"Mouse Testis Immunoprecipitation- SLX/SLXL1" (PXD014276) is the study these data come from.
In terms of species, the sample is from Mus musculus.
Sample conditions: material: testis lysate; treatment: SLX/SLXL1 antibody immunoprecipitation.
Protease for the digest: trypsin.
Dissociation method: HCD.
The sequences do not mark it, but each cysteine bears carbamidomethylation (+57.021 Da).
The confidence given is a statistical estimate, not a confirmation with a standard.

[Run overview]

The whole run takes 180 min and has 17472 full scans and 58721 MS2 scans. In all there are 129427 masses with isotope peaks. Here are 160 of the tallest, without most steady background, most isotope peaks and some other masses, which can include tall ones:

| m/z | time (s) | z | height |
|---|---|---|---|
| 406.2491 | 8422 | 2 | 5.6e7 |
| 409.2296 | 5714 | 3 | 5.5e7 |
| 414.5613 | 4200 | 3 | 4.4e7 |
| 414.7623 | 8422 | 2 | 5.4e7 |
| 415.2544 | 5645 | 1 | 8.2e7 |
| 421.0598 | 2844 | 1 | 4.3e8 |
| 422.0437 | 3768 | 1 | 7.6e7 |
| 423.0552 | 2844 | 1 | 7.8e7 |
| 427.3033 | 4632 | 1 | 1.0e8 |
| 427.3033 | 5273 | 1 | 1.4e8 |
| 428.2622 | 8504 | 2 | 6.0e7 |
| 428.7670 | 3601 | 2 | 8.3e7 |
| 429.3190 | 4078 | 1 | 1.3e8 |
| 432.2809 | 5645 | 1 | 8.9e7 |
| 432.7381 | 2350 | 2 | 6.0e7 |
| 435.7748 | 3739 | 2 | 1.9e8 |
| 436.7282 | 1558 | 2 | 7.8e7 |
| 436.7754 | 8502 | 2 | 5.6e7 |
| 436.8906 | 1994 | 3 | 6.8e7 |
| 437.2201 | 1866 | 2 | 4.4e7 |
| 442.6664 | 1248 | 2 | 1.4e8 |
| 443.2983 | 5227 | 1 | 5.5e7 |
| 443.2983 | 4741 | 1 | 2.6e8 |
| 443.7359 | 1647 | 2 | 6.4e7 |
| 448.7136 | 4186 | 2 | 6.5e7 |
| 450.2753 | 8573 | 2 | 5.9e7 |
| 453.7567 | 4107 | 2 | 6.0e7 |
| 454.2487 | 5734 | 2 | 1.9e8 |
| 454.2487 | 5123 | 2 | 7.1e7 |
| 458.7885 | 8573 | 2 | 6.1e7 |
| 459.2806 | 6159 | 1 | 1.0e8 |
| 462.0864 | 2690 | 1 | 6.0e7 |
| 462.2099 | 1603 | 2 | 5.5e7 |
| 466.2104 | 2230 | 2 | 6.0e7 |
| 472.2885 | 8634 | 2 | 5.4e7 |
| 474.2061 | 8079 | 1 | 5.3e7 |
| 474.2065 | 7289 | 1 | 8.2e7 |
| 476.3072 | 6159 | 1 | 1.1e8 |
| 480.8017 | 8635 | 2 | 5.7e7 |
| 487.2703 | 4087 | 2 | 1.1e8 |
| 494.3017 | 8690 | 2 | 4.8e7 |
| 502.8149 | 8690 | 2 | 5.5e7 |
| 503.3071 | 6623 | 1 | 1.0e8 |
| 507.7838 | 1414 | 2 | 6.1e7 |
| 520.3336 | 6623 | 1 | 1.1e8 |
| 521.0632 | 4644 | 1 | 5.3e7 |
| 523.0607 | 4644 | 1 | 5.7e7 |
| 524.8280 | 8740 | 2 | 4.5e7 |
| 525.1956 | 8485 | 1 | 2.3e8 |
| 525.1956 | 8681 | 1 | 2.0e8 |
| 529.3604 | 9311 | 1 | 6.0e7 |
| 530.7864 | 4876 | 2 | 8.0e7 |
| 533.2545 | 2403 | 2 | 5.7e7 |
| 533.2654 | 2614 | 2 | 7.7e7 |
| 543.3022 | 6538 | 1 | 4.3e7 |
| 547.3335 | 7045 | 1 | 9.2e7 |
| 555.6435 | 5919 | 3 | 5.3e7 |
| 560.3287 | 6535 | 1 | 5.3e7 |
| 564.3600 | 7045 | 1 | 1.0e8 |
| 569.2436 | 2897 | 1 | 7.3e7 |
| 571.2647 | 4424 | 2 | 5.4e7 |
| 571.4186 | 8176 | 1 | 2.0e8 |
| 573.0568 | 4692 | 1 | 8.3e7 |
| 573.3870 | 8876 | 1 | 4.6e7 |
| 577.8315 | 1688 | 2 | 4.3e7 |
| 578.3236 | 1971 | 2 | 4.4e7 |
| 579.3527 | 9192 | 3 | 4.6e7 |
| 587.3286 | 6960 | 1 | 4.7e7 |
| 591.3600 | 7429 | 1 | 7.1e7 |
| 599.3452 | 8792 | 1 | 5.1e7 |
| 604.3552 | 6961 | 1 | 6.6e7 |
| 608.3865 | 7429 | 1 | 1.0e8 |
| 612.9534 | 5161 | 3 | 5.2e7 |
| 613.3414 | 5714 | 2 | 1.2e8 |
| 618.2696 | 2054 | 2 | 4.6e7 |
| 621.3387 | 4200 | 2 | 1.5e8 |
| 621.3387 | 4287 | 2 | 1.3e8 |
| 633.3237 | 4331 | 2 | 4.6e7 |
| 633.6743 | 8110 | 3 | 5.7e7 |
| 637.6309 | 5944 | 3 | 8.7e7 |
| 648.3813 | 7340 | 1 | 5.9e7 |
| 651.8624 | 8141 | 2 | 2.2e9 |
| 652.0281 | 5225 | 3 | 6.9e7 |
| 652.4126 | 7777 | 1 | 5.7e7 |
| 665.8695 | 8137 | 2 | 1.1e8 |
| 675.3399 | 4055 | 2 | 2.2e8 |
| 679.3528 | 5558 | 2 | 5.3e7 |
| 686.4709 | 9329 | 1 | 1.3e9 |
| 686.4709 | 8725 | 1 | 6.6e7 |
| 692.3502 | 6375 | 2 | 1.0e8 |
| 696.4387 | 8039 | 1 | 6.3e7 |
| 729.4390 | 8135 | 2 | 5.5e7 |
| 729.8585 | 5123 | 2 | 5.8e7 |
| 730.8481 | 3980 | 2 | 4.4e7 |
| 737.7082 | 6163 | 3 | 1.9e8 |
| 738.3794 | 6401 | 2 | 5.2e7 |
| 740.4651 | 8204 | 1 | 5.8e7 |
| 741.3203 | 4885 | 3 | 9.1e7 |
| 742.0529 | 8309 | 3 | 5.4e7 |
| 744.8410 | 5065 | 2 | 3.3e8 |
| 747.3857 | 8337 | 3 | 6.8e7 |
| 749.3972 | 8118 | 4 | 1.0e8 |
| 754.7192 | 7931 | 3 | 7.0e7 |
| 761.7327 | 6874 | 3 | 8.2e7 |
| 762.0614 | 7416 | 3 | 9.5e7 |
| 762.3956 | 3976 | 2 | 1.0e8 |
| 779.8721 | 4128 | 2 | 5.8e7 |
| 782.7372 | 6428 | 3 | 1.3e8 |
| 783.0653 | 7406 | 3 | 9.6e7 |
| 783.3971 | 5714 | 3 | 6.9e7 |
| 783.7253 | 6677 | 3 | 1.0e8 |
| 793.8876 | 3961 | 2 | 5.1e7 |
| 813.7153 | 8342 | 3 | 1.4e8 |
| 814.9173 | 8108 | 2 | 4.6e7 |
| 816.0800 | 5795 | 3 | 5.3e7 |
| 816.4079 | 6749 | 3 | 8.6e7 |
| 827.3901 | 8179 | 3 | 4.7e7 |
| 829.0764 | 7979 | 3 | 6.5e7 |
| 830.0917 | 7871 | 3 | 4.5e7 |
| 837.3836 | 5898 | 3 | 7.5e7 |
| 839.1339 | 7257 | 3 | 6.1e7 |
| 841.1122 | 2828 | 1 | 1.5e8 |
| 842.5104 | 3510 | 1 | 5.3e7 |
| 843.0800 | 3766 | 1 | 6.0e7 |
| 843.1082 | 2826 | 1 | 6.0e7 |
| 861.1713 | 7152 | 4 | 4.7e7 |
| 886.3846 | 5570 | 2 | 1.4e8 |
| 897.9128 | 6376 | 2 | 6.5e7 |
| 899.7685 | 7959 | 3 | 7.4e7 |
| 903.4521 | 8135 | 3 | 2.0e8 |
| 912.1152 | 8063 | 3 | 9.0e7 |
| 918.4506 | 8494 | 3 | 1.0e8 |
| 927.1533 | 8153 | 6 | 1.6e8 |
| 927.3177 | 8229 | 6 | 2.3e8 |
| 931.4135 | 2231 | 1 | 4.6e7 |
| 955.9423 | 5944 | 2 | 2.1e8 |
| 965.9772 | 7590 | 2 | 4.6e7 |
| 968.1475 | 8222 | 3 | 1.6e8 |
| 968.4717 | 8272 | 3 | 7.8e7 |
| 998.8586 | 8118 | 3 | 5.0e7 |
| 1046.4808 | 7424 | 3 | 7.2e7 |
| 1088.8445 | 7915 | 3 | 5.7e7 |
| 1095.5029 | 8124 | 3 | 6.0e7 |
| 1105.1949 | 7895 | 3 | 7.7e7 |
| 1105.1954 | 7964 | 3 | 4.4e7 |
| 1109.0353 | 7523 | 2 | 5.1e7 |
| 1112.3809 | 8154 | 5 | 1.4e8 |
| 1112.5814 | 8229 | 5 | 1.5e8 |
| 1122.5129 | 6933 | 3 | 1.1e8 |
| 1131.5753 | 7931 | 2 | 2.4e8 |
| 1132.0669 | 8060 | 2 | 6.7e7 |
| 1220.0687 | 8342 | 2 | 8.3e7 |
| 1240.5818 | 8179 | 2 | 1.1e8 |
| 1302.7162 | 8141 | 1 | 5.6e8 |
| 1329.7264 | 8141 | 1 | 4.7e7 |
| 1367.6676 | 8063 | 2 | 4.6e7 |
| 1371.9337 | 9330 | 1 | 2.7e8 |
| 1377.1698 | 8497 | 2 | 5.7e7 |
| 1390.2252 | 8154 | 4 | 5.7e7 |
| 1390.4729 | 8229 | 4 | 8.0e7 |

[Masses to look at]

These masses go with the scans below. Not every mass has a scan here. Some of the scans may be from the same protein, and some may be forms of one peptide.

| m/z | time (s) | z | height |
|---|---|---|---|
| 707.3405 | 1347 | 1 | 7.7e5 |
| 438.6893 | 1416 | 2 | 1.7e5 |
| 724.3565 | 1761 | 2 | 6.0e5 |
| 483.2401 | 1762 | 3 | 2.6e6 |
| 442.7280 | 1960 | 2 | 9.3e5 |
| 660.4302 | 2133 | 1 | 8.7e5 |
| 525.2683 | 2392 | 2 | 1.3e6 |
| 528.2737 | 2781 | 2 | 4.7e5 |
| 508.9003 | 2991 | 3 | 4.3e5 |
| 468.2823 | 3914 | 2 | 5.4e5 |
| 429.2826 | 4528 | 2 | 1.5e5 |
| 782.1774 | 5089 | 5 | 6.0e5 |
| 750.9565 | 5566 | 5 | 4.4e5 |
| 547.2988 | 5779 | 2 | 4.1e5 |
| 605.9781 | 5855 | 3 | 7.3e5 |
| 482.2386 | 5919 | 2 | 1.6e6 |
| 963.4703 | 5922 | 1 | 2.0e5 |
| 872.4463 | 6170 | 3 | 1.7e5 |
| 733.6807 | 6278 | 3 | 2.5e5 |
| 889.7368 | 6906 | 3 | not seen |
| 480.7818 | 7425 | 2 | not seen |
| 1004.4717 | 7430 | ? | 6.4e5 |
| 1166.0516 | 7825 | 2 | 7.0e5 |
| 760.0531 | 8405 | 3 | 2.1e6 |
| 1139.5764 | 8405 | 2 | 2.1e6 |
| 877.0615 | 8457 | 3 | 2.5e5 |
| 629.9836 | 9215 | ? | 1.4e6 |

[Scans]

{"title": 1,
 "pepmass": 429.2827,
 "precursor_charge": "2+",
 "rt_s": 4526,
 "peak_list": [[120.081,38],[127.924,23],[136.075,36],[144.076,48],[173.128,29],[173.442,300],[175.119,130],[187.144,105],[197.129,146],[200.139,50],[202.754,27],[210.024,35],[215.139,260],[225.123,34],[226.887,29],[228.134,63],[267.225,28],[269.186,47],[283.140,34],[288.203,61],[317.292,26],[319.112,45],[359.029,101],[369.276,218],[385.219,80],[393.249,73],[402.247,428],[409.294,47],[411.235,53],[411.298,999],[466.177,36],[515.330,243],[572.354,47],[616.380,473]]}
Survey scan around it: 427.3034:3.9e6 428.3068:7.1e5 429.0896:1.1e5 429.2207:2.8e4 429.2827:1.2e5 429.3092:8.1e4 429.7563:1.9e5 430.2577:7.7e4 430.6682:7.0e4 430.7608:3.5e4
Best hit: TLKINLR, 0.98
Source protein: Centrosomal protein 192 (Cep192, E9Q4Y4)
Peak assignments: 402.247 y3, 215.139 b2, 515.330 y4, 197.129 b2-H2O, 175.119 y1, 187.144 a2, 385.219 y3-NH3, 288.203 y2

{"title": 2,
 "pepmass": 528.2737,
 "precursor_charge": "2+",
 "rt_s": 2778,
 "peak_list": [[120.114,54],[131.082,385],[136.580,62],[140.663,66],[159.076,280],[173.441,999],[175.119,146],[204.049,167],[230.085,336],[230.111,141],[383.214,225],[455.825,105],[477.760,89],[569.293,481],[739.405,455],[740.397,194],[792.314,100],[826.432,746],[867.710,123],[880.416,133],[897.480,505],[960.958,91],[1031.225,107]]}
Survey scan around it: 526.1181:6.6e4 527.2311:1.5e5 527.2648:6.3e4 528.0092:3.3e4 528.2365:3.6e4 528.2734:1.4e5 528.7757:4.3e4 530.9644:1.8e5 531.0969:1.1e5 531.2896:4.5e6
Best hit: SAASGLWAHR, 0.99
Source protein: Predicted gene, 56924 (Gm56924, A0A8V5KY98)
Peak assignments: 826.432 y7, 569.293 y4, 739.405 y6, 131.082 a2, 159.076 b2, 383.214 y3, 175.119 y1, 230.111 b3

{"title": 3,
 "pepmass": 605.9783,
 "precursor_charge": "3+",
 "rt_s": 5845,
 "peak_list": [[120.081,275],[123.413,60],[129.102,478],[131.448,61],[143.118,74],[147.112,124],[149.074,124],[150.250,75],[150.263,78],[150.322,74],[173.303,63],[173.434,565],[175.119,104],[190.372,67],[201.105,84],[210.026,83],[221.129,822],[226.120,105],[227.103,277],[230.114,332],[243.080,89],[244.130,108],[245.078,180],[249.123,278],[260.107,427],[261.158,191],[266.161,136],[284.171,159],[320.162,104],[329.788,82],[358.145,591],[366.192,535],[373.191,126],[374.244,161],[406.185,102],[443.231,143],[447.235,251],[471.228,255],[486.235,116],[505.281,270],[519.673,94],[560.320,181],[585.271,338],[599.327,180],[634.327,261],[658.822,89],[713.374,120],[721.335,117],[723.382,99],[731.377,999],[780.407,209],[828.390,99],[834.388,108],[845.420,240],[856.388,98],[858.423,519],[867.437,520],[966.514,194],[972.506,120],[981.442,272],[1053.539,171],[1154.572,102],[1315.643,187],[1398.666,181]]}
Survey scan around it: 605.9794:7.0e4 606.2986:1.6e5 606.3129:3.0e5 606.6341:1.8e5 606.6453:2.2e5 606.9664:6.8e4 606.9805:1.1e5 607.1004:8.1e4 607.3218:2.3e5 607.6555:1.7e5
Best hit: MQLKPMEINPEMLNK, 0.99
Source protein: Ubiquitin carboxyl-terminal hydrolase isozyme L1 (Uchl1, Q9R0P9)
Peak assignments: 731.377 y6, 358.145 int(PME), 366.192 y6 2+, 858.423 b7, 129.102 y1-H2O, 260.107 b2, 585.271 int(PMEIN), 505.281 y4, 634.327 y5, 471.228 int(PMEI), 845.420 y7, 261.158 y2, 1315.643 y11, 374.244 y3, 373.191 b3, 147.112 y1, 713.374 y6-H2O, 244.130 y2-NH3, 828.390 y7-NH3, 243.080 b2-NH3

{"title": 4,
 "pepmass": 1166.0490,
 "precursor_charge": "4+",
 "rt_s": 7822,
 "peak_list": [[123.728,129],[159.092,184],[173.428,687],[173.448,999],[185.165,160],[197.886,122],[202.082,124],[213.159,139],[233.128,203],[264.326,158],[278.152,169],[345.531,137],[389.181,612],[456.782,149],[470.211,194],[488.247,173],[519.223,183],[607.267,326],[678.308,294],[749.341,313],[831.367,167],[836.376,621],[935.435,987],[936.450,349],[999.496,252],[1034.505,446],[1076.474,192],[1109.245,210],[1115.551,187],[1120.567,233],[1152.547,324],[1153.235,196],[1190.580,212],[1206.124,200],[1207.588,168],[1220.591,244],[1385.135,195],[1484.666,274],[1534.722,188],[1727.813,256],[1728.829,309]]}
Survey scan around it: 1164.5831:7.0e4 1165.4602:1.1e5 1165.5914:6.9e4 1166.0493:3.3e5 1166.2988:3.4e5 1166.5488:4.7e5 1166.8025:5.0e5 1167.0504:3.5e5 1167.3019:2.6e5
Best hit: unassigned

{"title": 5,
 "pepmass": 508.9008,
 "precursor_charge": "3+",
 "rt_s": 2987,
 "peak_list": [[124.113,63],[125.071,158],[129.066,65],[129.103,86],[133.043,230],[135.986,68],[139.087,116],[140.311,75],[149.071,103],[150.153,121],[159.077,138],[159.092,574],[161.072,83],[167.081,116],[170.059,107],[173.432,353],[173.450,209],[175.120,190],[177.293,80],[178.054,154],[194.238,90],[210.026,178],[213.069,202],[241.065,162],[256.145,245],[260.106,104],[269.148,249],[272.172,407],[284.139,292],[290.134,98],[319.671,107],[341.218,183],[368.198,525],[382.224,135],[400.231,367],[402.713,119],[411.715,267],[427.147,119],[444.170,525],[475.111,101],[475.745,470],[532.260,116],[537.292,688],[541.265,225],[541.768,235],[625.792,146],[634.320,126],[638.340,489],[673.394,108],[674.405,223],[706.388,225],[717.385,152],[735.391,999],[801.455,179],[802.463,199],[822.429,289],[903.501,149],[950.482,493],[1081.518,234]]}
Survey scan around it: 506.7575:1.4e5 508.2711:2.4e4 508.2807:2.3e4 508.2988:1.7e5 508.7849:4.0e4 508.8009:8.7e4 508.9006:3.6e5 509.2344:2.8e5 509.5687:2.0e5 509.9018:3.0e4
Best hit: CPWMGASPTHQPR, 0.99
Source protein: Predicted gene, 56924 (Gm56924, A0A8V5KY98)
Peak assignments: 735.391 y6, 537.292 y4, 159.092 W immonium, 368.198 y6 2+, 444.170 b3, 950.482 y9, 638.340 y5, 475.745 y9 2+, 272.172 y2, 400.231 y3, 284.139 int(PW), 822.429 y7, 411.715 y7 2+, 269.148 y4 2+, 256.145 int(PW-CO), 541.768 y10 2+ 13C, 1081.518 y10, 133.043 a1, 541.265 y10 2+, 175.120 y1, 717.385 y6-H2O, 625.792 y11-NH3 2+, 159.077 int(AS), 402.713 y7-H2O 2+, 532.260 y10-H2O 2+, 319.671 y5 2+, 260.106 int(MGA), 129.066 int(GA)

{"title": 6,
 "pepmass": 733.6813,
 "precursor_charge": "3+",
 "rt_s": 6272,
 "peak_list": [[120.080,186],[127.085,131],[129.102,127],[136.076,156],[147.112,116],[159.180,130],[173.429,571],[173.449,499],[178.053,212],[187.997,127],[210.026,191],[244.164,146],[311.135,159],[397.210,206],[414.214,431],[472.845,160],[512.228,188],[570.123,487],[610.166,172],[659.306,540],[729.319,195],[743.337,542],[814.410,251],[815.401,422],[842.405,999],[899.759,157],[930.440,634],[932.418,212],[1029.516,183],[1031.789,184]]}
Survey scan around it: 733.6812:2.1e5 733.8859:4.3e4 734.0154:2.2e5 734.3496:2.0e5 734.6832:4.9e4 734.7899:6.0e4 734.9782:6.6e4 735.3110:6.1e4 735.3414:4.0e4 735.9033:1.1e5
Best hit: IYHVDDVPSGSVDGVFDYSK, 0.90
Source protein: WD repeat-containing protein 35 (Wdr35, Q8BND3)
Peak assignments: 842.405 b7, 743.337 b6, 659.306 y5, 414.214 b3, 815.401 y7, 814.410 a7, 397.210 y3, 512.228 y4, 120.080 F immonium, 136.076 Y immonium, 129.102 y1-H2O, 147.112 y1

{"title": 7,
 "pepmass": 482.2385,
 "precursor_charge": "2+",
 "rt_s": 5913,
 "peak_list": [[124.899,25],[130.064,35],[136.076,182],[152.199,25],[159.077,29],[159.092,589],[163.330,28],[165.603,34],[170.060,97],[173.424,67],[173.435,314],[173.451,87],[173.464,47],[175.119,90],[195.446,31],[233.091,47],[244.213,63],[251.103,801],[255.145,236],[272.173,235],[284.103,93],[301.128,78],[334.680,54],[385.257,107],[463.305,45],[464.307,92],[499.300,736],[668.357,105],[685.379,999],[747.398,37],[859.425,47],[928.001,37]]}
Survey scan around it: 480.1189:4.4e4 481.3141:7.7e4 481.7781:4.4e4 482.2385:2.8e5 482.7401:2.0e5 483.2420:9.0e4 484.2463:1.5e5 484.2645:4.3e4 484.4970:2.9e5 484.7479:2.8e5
Best hit: DYWNLPR, 0.99
Source protein: Predicted gene, 56924 (Gm56924, A0A8V5KY98)
Peak assignments: 685.379 y5, 251.103 a2, 499.300 y4, 159.092 W immonium, 255.145 y2-NH3, 272.173 y2, 136.076 Y immonium, 385.257 y3, 668.357 y5-NH3, 175.119 y1, 301.128 int(WN), 334.680 y5-NH3 2+

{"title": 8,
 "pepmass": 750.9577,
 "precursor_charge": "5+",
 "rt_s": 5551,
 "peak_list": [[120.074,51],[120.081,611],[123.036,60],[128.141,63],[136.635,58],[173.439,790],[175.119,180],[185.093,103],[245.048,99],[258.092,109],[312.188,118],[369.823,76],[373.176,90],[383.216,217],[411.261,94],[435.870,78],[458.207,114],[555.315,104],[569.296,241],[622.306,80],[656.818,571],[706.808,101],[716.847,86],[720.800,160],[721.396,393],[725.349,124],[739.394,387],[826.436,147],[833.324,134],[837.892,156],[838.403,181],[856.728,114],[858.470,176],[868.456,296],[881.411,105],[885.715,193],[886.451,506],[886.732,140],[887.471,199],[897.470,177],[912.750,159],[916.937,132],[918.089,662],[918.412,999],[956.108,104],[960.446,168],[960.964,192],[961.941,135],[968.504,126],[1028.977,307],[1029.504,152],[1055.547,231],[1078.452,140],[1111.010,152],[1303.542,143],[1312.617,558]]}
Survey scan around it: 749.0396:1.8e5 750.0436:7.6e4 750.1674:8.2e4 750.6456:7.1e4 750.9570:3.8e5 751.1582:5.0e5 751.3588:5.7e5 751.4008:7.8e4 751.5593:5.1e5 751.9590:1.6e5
Compared with scan 2, this peptide measures about 2695.22 Da heavier. Shared peaks include that scan's y1, y3, y4 and y7.
Best hit: VPLTSGPSFLPSSTCYHSASPQHPCSAASGLWAHR, 0.99
Source protein: Predicted gene, 56924 (Gm56924, A0A8V5KY98)
Peak assignments: 918.089 y25 3+, 120.081 F immonium, 656.818 y12 2+, 1312.617 y12, 886.451 b9, 721.396 b8-H2O, 739.394 b8, 1028.977 y19 2+, 868.456 b9-H2O, 569.296 y4, 1055.547 y10, 383.216 y3, 885.715 y24 3+, 175.119 y1, 897.470 y8, 858.470 a9, 960.446 y18 2+, 837.892 y15 2+, 826.436 y7, 916.937 y17 2+, 968.504 y9, 725.349 y13 2+, 856.728 y23 3+, 258.092 int(PC), 881.411 y16 2+, 555.315 b6, 185.093 int(PS), 411.261 b4

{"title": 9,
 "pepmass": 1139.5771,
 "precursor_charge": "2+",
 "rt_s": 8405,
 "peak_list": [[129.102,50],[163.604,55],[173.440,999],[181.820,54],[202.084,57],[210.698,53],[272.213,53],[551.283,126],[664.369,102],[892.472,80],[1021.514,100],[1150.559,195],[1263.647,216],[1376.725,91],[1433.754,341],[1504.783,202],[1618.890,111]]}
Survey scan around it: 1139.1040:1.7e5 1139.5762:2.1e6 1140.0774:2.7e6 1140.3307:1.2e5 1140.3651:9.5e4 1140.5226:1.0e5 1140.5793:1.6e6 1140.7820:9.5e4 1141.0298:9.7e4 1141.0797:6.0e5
Best hit: NSEATSALAGLLEEEVLSTTSR, 0.90
Source protein: WD repeat-containing protein 35 (Wdr35, Q8BND3)
Peak assignments: 1433.754 y13, 1263.647 y11, 1504.783 y14, 1150.559 y10, 551.283 y5, 664.369 y6, 1021.514 y9, 1376.725 y12, 892.472 y8, 202.084 b2

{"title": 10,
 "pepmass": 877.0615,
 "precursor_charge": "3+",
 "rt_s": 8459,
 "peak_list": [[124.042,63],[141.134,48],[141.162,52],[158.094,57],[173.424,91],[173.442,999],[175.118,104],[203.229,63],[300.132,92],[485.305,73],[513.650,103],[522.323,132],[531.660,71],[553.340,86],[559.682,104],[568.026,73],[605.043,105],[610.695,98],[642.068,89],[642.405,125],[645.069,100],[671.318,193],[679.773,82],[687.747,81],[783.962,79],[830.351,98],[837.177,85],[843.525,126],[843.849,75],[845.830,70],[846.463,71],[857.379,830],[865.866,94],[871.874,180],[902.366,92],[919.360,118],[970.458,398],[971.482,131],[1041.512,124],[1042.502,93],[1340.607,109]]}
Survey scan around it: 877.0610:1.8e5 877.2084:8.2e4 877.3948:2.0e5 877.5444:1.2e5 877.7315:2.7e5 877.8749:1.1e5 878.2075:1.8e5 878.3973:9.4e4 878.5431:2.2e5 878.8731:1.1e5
Best hit: TGSGDADDSLLEQANNAIGEYFADR, 0.90
Source protein: WD repeat-containing protein 35 (Wdr35, Q8BND3)
Peak assignments: 857.379 y7, 970.458 y8, 671.318 y5, 1041.512 y9, 919.360 b10, 1340.607 y12, 175.118 y1, 300.132 int(ANN), 158.094 y1-NH3

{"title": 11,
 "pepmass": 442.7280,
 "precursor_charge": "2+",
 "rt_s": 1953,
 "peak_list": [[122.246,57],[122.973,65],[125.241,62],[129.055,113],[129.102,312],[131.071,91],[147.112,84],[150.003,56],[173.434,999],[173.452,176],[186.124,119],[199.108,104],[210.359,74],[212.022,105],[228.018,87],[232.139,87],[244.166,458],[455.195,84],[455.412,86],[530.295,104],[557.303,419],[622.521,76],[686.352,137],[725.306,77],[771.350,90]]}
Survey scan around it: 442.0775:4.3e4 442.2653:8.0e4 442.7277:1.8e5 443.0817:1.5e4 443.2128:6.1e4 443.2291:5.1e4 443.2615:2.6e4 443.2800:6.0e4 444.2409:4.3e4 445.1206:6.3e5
Best hit: TPEPVEGR, 0.90
Source protein: Radial spoke head protein 3 homolog A (Rsph3a, Q3UFY4) (or a close relative)
Peak assignments: 557.303 y5, 686.352 y6, 199.108 b2, 232.139 y2

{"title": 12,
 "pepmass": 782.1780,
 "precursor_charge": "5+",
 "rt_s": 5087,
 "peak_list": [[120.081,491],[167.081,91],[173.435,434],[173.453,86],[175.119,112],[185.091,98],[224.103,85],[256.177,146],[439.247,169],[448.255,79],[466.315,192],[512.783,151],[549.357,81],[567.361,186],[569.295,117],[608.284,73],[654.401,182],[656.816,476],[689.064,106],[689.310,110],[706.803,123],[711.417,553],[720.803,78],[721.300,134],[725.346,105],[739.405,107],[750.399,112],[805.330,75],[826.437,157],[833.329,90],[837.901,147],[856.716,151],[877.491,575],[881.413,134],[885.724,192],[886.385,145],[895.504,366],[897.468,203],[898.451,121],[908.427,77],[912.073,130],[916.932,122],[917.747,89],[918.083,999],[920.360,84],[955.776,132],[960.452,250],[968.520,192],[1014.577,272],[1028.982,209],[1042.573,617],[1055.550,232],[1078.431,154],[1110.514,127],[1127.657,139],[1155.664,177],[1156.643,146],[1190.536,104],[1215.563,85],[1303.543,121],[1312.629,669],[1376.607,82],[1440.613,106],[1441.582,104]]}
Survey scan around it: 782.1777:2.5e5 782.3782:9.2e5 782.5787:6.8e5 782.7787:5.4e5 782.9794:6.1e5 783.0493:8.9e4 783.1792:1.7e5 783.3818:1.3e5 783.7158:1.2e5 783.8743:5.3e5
Against scan 8, the neutral mass is about 156.10 Da heavier. Recurring here: that scan's y15 2+, y16 2+, y17 2+, y18 2+, y19 2+, y23 3+, y24 3+ and y25 3+. Moved by the same mass: scan 8's b4 to 567.361 (b5 here), b6 to 711.417 (b7 here), b8 to 895.504 (b9 here), b9 to 1042.573 (b10 here).
Best hit: RVPLTSGPSFLPSSTCYHSASPQHPCSAASGLWAHR, 0.99
Source protein: Predicted gene, 56924 (Gm56924, A0A8V5KY98)
Peak assignments: 918.083 y25 3+, 1312.629 y12, 1042.573 b10, 877.491 b9-H2O, 711.417 b7, 120.081 b2-NH3 2+, 656.816 y12 2+, 895.504 b9, 1014.577 a10, 960.452 y18 2+, 1055.550 y10, 1028.982 y19 2+, 897.468 y8, 968.520 y9, 466.315 b4, 885.724 y24 3+, 567.361 b5, 654.401 b6, 1155.664 b11, 439.247 b9-H2O 2+, 826.437 y7, 856.716 y23 3+, 512.783 b10-H2O 2+, 837.901 y15 2+, 256.177 b2, 1127.657 a11, 881.413 y16 2+, 955.776 y26 3+, 1110.514 y20 2+, 916.932 y17 2+, 569.295 y4, 175.119 y1, 739.405 y6, 725.346 y13 2+, 1190.536 y21 2+, 185.091 int(PS), 167.081 int(PS-H2O), 1215.563 y11, 1376.607 y25 2+, 549.357 b5-H2O, 448.255 b9 2+, 908.427 y17-NH3 2+, 608.284 y11 2+

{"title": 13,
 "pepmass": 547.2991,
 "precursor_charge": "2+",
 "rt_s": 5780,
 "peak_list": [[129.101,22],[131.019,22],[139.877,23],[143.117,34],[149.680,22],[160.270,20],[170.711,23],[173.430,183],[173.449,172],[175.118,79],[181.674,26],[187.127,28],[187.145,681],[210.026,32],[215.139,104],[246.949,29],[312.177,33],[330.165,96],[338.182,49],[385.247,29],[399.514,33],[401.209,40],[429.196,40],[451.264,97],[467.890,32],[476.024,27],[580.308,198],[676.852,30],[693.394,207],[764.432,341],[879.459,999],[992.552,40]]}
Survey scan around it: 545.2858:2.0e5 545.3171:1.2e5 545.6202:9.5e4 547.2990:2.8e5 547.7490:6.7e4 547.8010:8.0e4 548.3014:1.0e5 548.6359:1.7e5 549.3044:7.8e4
Best hit: TLDAIELYR, 0.99
Source protein: WD repeat-containing protein 35 (Wdr35, Q8BND3)
Peak assignments: 879.459 y7, 187.145 a2, 764.432 y6, 693.394 y5, 580.308 y4, 215.139 b2, 451.264 y3, 330.165 b3, 175.118 y1, 338.182 y2, 992.552 y8, 429.196 int(DAIE), 401.209 b4

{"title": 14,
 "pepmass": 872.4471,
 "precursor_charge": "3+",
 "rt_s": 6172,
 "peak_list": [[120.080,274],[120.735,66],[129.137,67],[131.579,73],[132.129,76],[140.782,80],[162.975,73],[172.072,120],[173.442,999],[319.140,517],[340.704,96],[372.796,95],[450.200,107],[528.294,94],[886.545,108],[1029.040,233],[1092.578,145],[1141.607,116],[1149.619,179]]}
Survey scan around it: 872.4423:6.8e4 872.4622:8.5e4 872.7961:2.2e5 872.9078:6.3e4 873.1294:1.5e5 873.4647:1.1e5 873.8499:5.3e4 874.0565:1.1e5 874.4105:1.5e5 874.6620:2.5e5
Best hit: unknown

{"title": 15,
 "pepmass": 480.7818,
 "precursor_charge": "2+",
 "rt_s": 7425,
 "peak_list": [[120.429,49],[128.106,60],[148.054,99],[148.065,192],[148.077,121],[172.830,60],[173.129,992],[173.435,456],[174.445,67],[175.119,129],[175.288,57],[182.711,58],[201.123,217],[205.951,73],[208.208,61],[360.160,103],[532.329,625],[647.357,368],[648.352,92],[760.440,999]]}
Best hit: TVLDMLIR, 0.99
Source protein: Radial spoke head protein 3 homolog A (Rsph3a, Q3UFY4) (or a close relative)
Peak assignments: 760.440 y6, 173.129 a2, 532.329 y4, 647.357 y5, 201.123 b2, 175.119 y1, 360.160 int(LDM)

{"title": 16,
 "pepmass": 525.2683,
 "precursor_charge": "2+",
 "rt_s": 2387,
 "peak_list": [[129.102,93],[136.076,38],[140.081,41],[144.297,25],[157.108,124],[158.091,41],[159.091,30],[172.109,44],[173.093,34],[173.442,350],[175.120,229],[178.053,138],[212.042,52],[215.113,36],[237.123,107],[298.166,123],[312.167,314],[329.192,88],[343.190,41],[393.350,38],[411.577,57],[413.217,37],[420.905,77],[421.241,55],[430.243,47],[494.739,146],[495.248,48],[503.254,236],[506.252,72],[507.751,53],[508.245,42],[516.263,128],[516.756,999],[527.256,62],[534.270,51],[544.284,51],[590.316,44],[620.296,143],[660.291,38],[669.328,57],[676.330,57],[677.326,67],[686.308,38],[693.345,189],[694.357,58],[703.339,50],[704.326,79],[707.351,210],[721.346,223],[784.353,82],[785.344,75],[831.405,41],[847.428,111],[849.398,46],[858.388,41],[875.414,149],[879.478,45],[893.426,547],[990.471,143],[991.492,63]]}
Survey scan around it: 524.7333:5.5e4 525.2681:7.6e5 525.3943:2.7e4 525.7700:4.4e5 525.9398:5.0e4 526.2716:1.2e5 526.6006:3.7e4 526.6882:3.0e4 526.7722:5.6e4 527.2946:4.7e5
Best hit: RWYNTPGR, 0.99
Source protein: Predicted gene, 56924 (Gm56924, A0A8V5KY98)
Peak assignments: 516.756 precursor-NH3 2+, 893.426 y7, 312.167 y3-NH3, 175.120 y1, 721.346 b5, 707.351 y6, 693.345 a5, 875.414 b7, 620.296 b4, 516.263 precursor-H2O 2+, 157.108 y1-H2O, 847.428 a7, 329.192 y3, 704.326 b5-NH3, 506.252 b3, 527.256 y5-NH3, 544.284 y5, 703.339 b5-H2O, 430.243 y4, 158.091 y1-NH3, 858.388 b7-NH3, 343.190 b2, 136.076 Y immonium, 413.217 y4-NH3, 215.113 y2-NH3, 159.091 W immonium

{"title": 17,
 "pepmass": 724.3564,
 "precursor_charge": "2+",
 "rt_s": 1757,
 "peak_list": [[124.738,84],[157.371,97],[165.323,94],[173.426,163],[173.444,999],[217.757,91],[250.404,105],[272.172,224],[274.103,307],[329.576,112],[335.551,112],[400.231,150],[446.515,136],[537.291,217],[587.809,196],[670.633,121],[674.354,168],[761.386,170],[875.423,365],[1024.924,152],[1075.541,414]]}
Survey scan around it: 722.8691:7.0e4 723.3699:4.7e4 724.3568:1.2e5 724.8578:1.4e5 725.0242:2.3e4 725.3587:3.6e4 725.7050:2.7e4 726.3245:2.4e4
Best hit: SADVSLNSHHQPR, 0.99
Source protein: Predicted gene, 56924 (Gm56924, A0A8V5KY98)
Peak assignments: 1075.541 y9, 875.423 y7, 274.103 b3, 272.172 y2, 537.291 y4, 587.809 y10 2+, 761.386 y6, 674.354 y5, 400.231 y3

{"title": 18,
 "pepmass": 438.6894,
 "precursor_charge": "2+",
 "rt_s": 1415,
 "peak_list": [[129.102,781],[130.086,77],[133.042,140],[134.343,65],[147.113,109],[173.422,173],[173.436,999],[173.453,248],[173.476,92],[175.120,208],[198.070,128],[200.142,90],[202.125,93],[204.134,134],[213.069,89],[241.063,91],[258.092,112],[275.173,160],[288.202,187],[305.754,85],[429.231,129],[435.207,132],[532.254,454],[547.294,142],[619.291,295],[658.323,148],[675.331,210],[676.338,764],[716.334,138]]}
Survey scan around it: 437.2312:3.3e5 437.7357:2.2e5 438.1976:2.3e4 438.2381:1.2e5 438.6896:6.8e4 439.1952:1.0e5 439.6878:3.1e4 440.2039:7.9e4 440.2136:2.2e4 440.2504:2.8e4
Best hit: CPSPCAGK, 0.99
Source protein: Predicted gene, 56924 (Gm56924, A0A8V5KY98)
Peak assignments: 129.102 y1-H2O, 532.254 y5, 619.291 y6, 275.173 y3, 133.042 a1, 716.334 y7, 204.134 y2, 435.207 y4, 258.092 b2, 147.113 y1, 130.086 y1-NH3

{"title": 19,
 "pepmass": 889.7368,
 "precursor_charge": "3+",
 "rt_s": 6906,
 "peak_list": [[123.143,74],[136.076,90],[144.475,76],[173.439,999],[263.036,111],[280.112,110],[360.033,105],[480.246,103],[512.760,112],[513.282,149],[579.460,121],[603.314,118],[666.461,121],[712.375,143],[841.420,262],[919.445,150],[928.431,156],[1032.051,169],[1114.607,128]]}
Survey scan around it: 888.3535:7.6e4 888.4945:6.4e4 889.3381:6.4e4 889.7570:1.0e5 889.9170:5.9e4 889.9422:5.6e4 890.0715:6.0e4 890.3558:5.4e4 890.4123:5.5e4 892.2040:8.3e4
Best hit: HYVLAQEISNYNFCPLCHSSVE, 0.60
Source protein: WD repeat-containing protein 35 (Wdr35, Q8BND3), if the peptide is right
Peak assignments: 841.420 b7, 928.431 y8, 513.282 b4, 712.375 b6, 512.760 b9-NH3 2+, 136.076 Y immonium

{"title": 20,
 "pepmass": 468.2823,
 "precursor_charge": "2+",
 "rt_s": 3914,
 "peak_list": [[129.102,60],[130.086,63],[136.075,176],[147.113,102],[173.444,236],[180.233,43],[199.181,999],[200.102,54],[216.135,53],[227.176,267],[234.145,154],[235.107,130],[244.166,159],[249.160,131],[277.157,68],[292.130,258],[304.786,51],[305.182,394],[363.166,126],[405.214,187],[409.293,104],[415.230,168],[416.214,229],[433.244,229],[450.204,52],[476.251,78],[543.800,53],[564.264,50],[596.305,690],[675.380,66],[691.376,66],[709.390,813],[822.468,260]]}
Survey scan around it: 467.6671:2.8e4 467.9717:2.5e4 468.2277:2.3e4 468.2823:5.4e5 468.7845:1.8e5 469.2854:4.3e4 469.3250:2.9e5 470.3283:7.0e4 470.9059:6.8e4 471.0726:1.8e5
Best hit: LIYIAQSK, 0.95
Source protein: Transient receptor potential cation channel subfamily M member 8 (Trpm8, Q8R4D5)
Peak assignments: 199.181 a2, 709.390 y6, 227.176 b2, 822.468 y7, 416.214 y4-NH3, 433.244 y4, 136.075 Y immonium, 415.230 y4-H2O, 234.145 y2, 249.160 int(IY-CO), 147.113 y1, 476.251 int(YIAQ), 277.157 int(IY), 691.376 y6-H2O, 130.086 y1-NH3, 129.102 y1-H2O, 200.102 int(AQ), 216.135 y2-H2O

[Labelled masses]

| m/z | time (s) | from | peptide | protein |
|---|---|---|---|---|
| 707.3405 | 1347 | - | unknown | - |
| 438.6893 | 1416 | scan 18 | CPSPCAGK | Predicted gene, 56924 (A0A8V5KY98) |
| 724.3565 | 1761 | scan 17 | SADVSLNSHHQPR | Predicted gene, 56924 (A0A8V5KY98) |
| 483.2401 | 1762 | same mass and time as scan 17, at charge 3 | SADVSLNSHHQPR | Predicted gene, 56924 (A0A8V5KY98) |
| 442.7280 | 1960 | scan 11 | TPEPVEGR | Rsph3a (or a close relative) |
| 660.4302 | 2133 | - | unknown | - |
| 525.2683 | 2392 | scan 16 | RWYNTPGR | Predicted gene, 56924 (A0A8V5KY98) |
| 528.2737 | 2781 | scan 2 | SAASGLWAHR | Predicted gene, 56924 (A0A8V5KY98) |
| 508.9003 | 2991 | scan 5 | CPWMGASPTHQPR | Predicted gene, 56924 (A0A8V5KY98) |
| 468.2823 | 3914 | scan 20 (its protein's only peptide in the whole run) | LIYIAQSK | Trpm8 (rests on one peptide) |
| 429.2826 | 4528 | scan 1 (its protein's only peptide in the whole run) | TLKINLR | Cep192 (rests on one peptide) |
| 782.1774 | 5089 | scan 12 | RVPLTSGPSFLPSSTCYHSASPQHPCSAASGLWAHR | Predicted gene, 56924 (A0A8V5KY98) |
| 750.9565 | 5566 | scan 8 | VPLTSGPSFLPSSTCYHSASPQHPCSAASGLWAHR | Predicted gene, 56924 (A0A8V5KY98) |
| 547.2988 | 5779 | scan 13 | TLDAIELYR | Wdr35 |
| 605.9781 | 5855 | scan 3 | MQLKPMEINPEMLNK | Uchl1 |
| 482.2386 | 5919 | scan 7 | DYWNLPR | Predicted gene, 56924 (A0A8V5KY98) |
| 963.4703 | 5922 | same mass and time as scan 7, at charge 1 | DYWNLPR | Predicted gene, 56924 (A0A8V5KY98) |
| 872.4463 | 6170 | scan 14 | unknown | - |
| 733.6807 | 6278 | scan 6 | IYHVDDVPSGSVDGVFDYSK | Wdr35 |
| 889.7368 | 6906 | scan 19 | HYVLAQEISNYNFCPLCHSSVE (uncertain) | Wdr35, if the peptide is right |
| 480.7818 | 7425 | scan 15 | TVLDMLIR | Rsph3a (or a close relative) |
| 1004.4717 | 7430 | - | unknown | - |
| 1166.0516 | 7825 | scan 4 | unknown | - |
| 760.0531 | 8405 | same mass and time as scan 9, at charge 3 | NSEATSALAGLLEEEVLSTTSR | Wdr35 |
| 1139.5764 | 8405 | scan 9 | NSEATSALAGLLEEEVLSTTSR | Wdr35 |
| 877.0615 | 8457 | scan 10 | TGSGDADDSLLEQANNAIGEYFADR | Wdr35 |
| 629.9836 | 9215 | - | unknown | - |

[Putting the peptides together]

- Scans 2, 5, 7, 8, 12, 16, 17 and 18: 8 peptides of Predicted gene, 56924 (Gm56924, A0A8V5KY98). These scans cover residues 12-47, 49-56, 67-87, 116-128 and 133-139 of its 154 residues.
- Scans 6, 9, 10 and 13: 4 peptides of WD repeat-containing protein 35 (Wdr35, Q8BND3). These scans cover residues 479-498, 789-813, 930-938 and 997-1018 of its 1181 residues. Scan 19 may belong here too.
- Scans 11 and 15: 2 peptides of Radial spoke head protein 3 homolog A (Rsph3a, Q3UFY4). These scans cover residues 227-234 and 438-445 of its 516 residues. Each could also come from a close relative.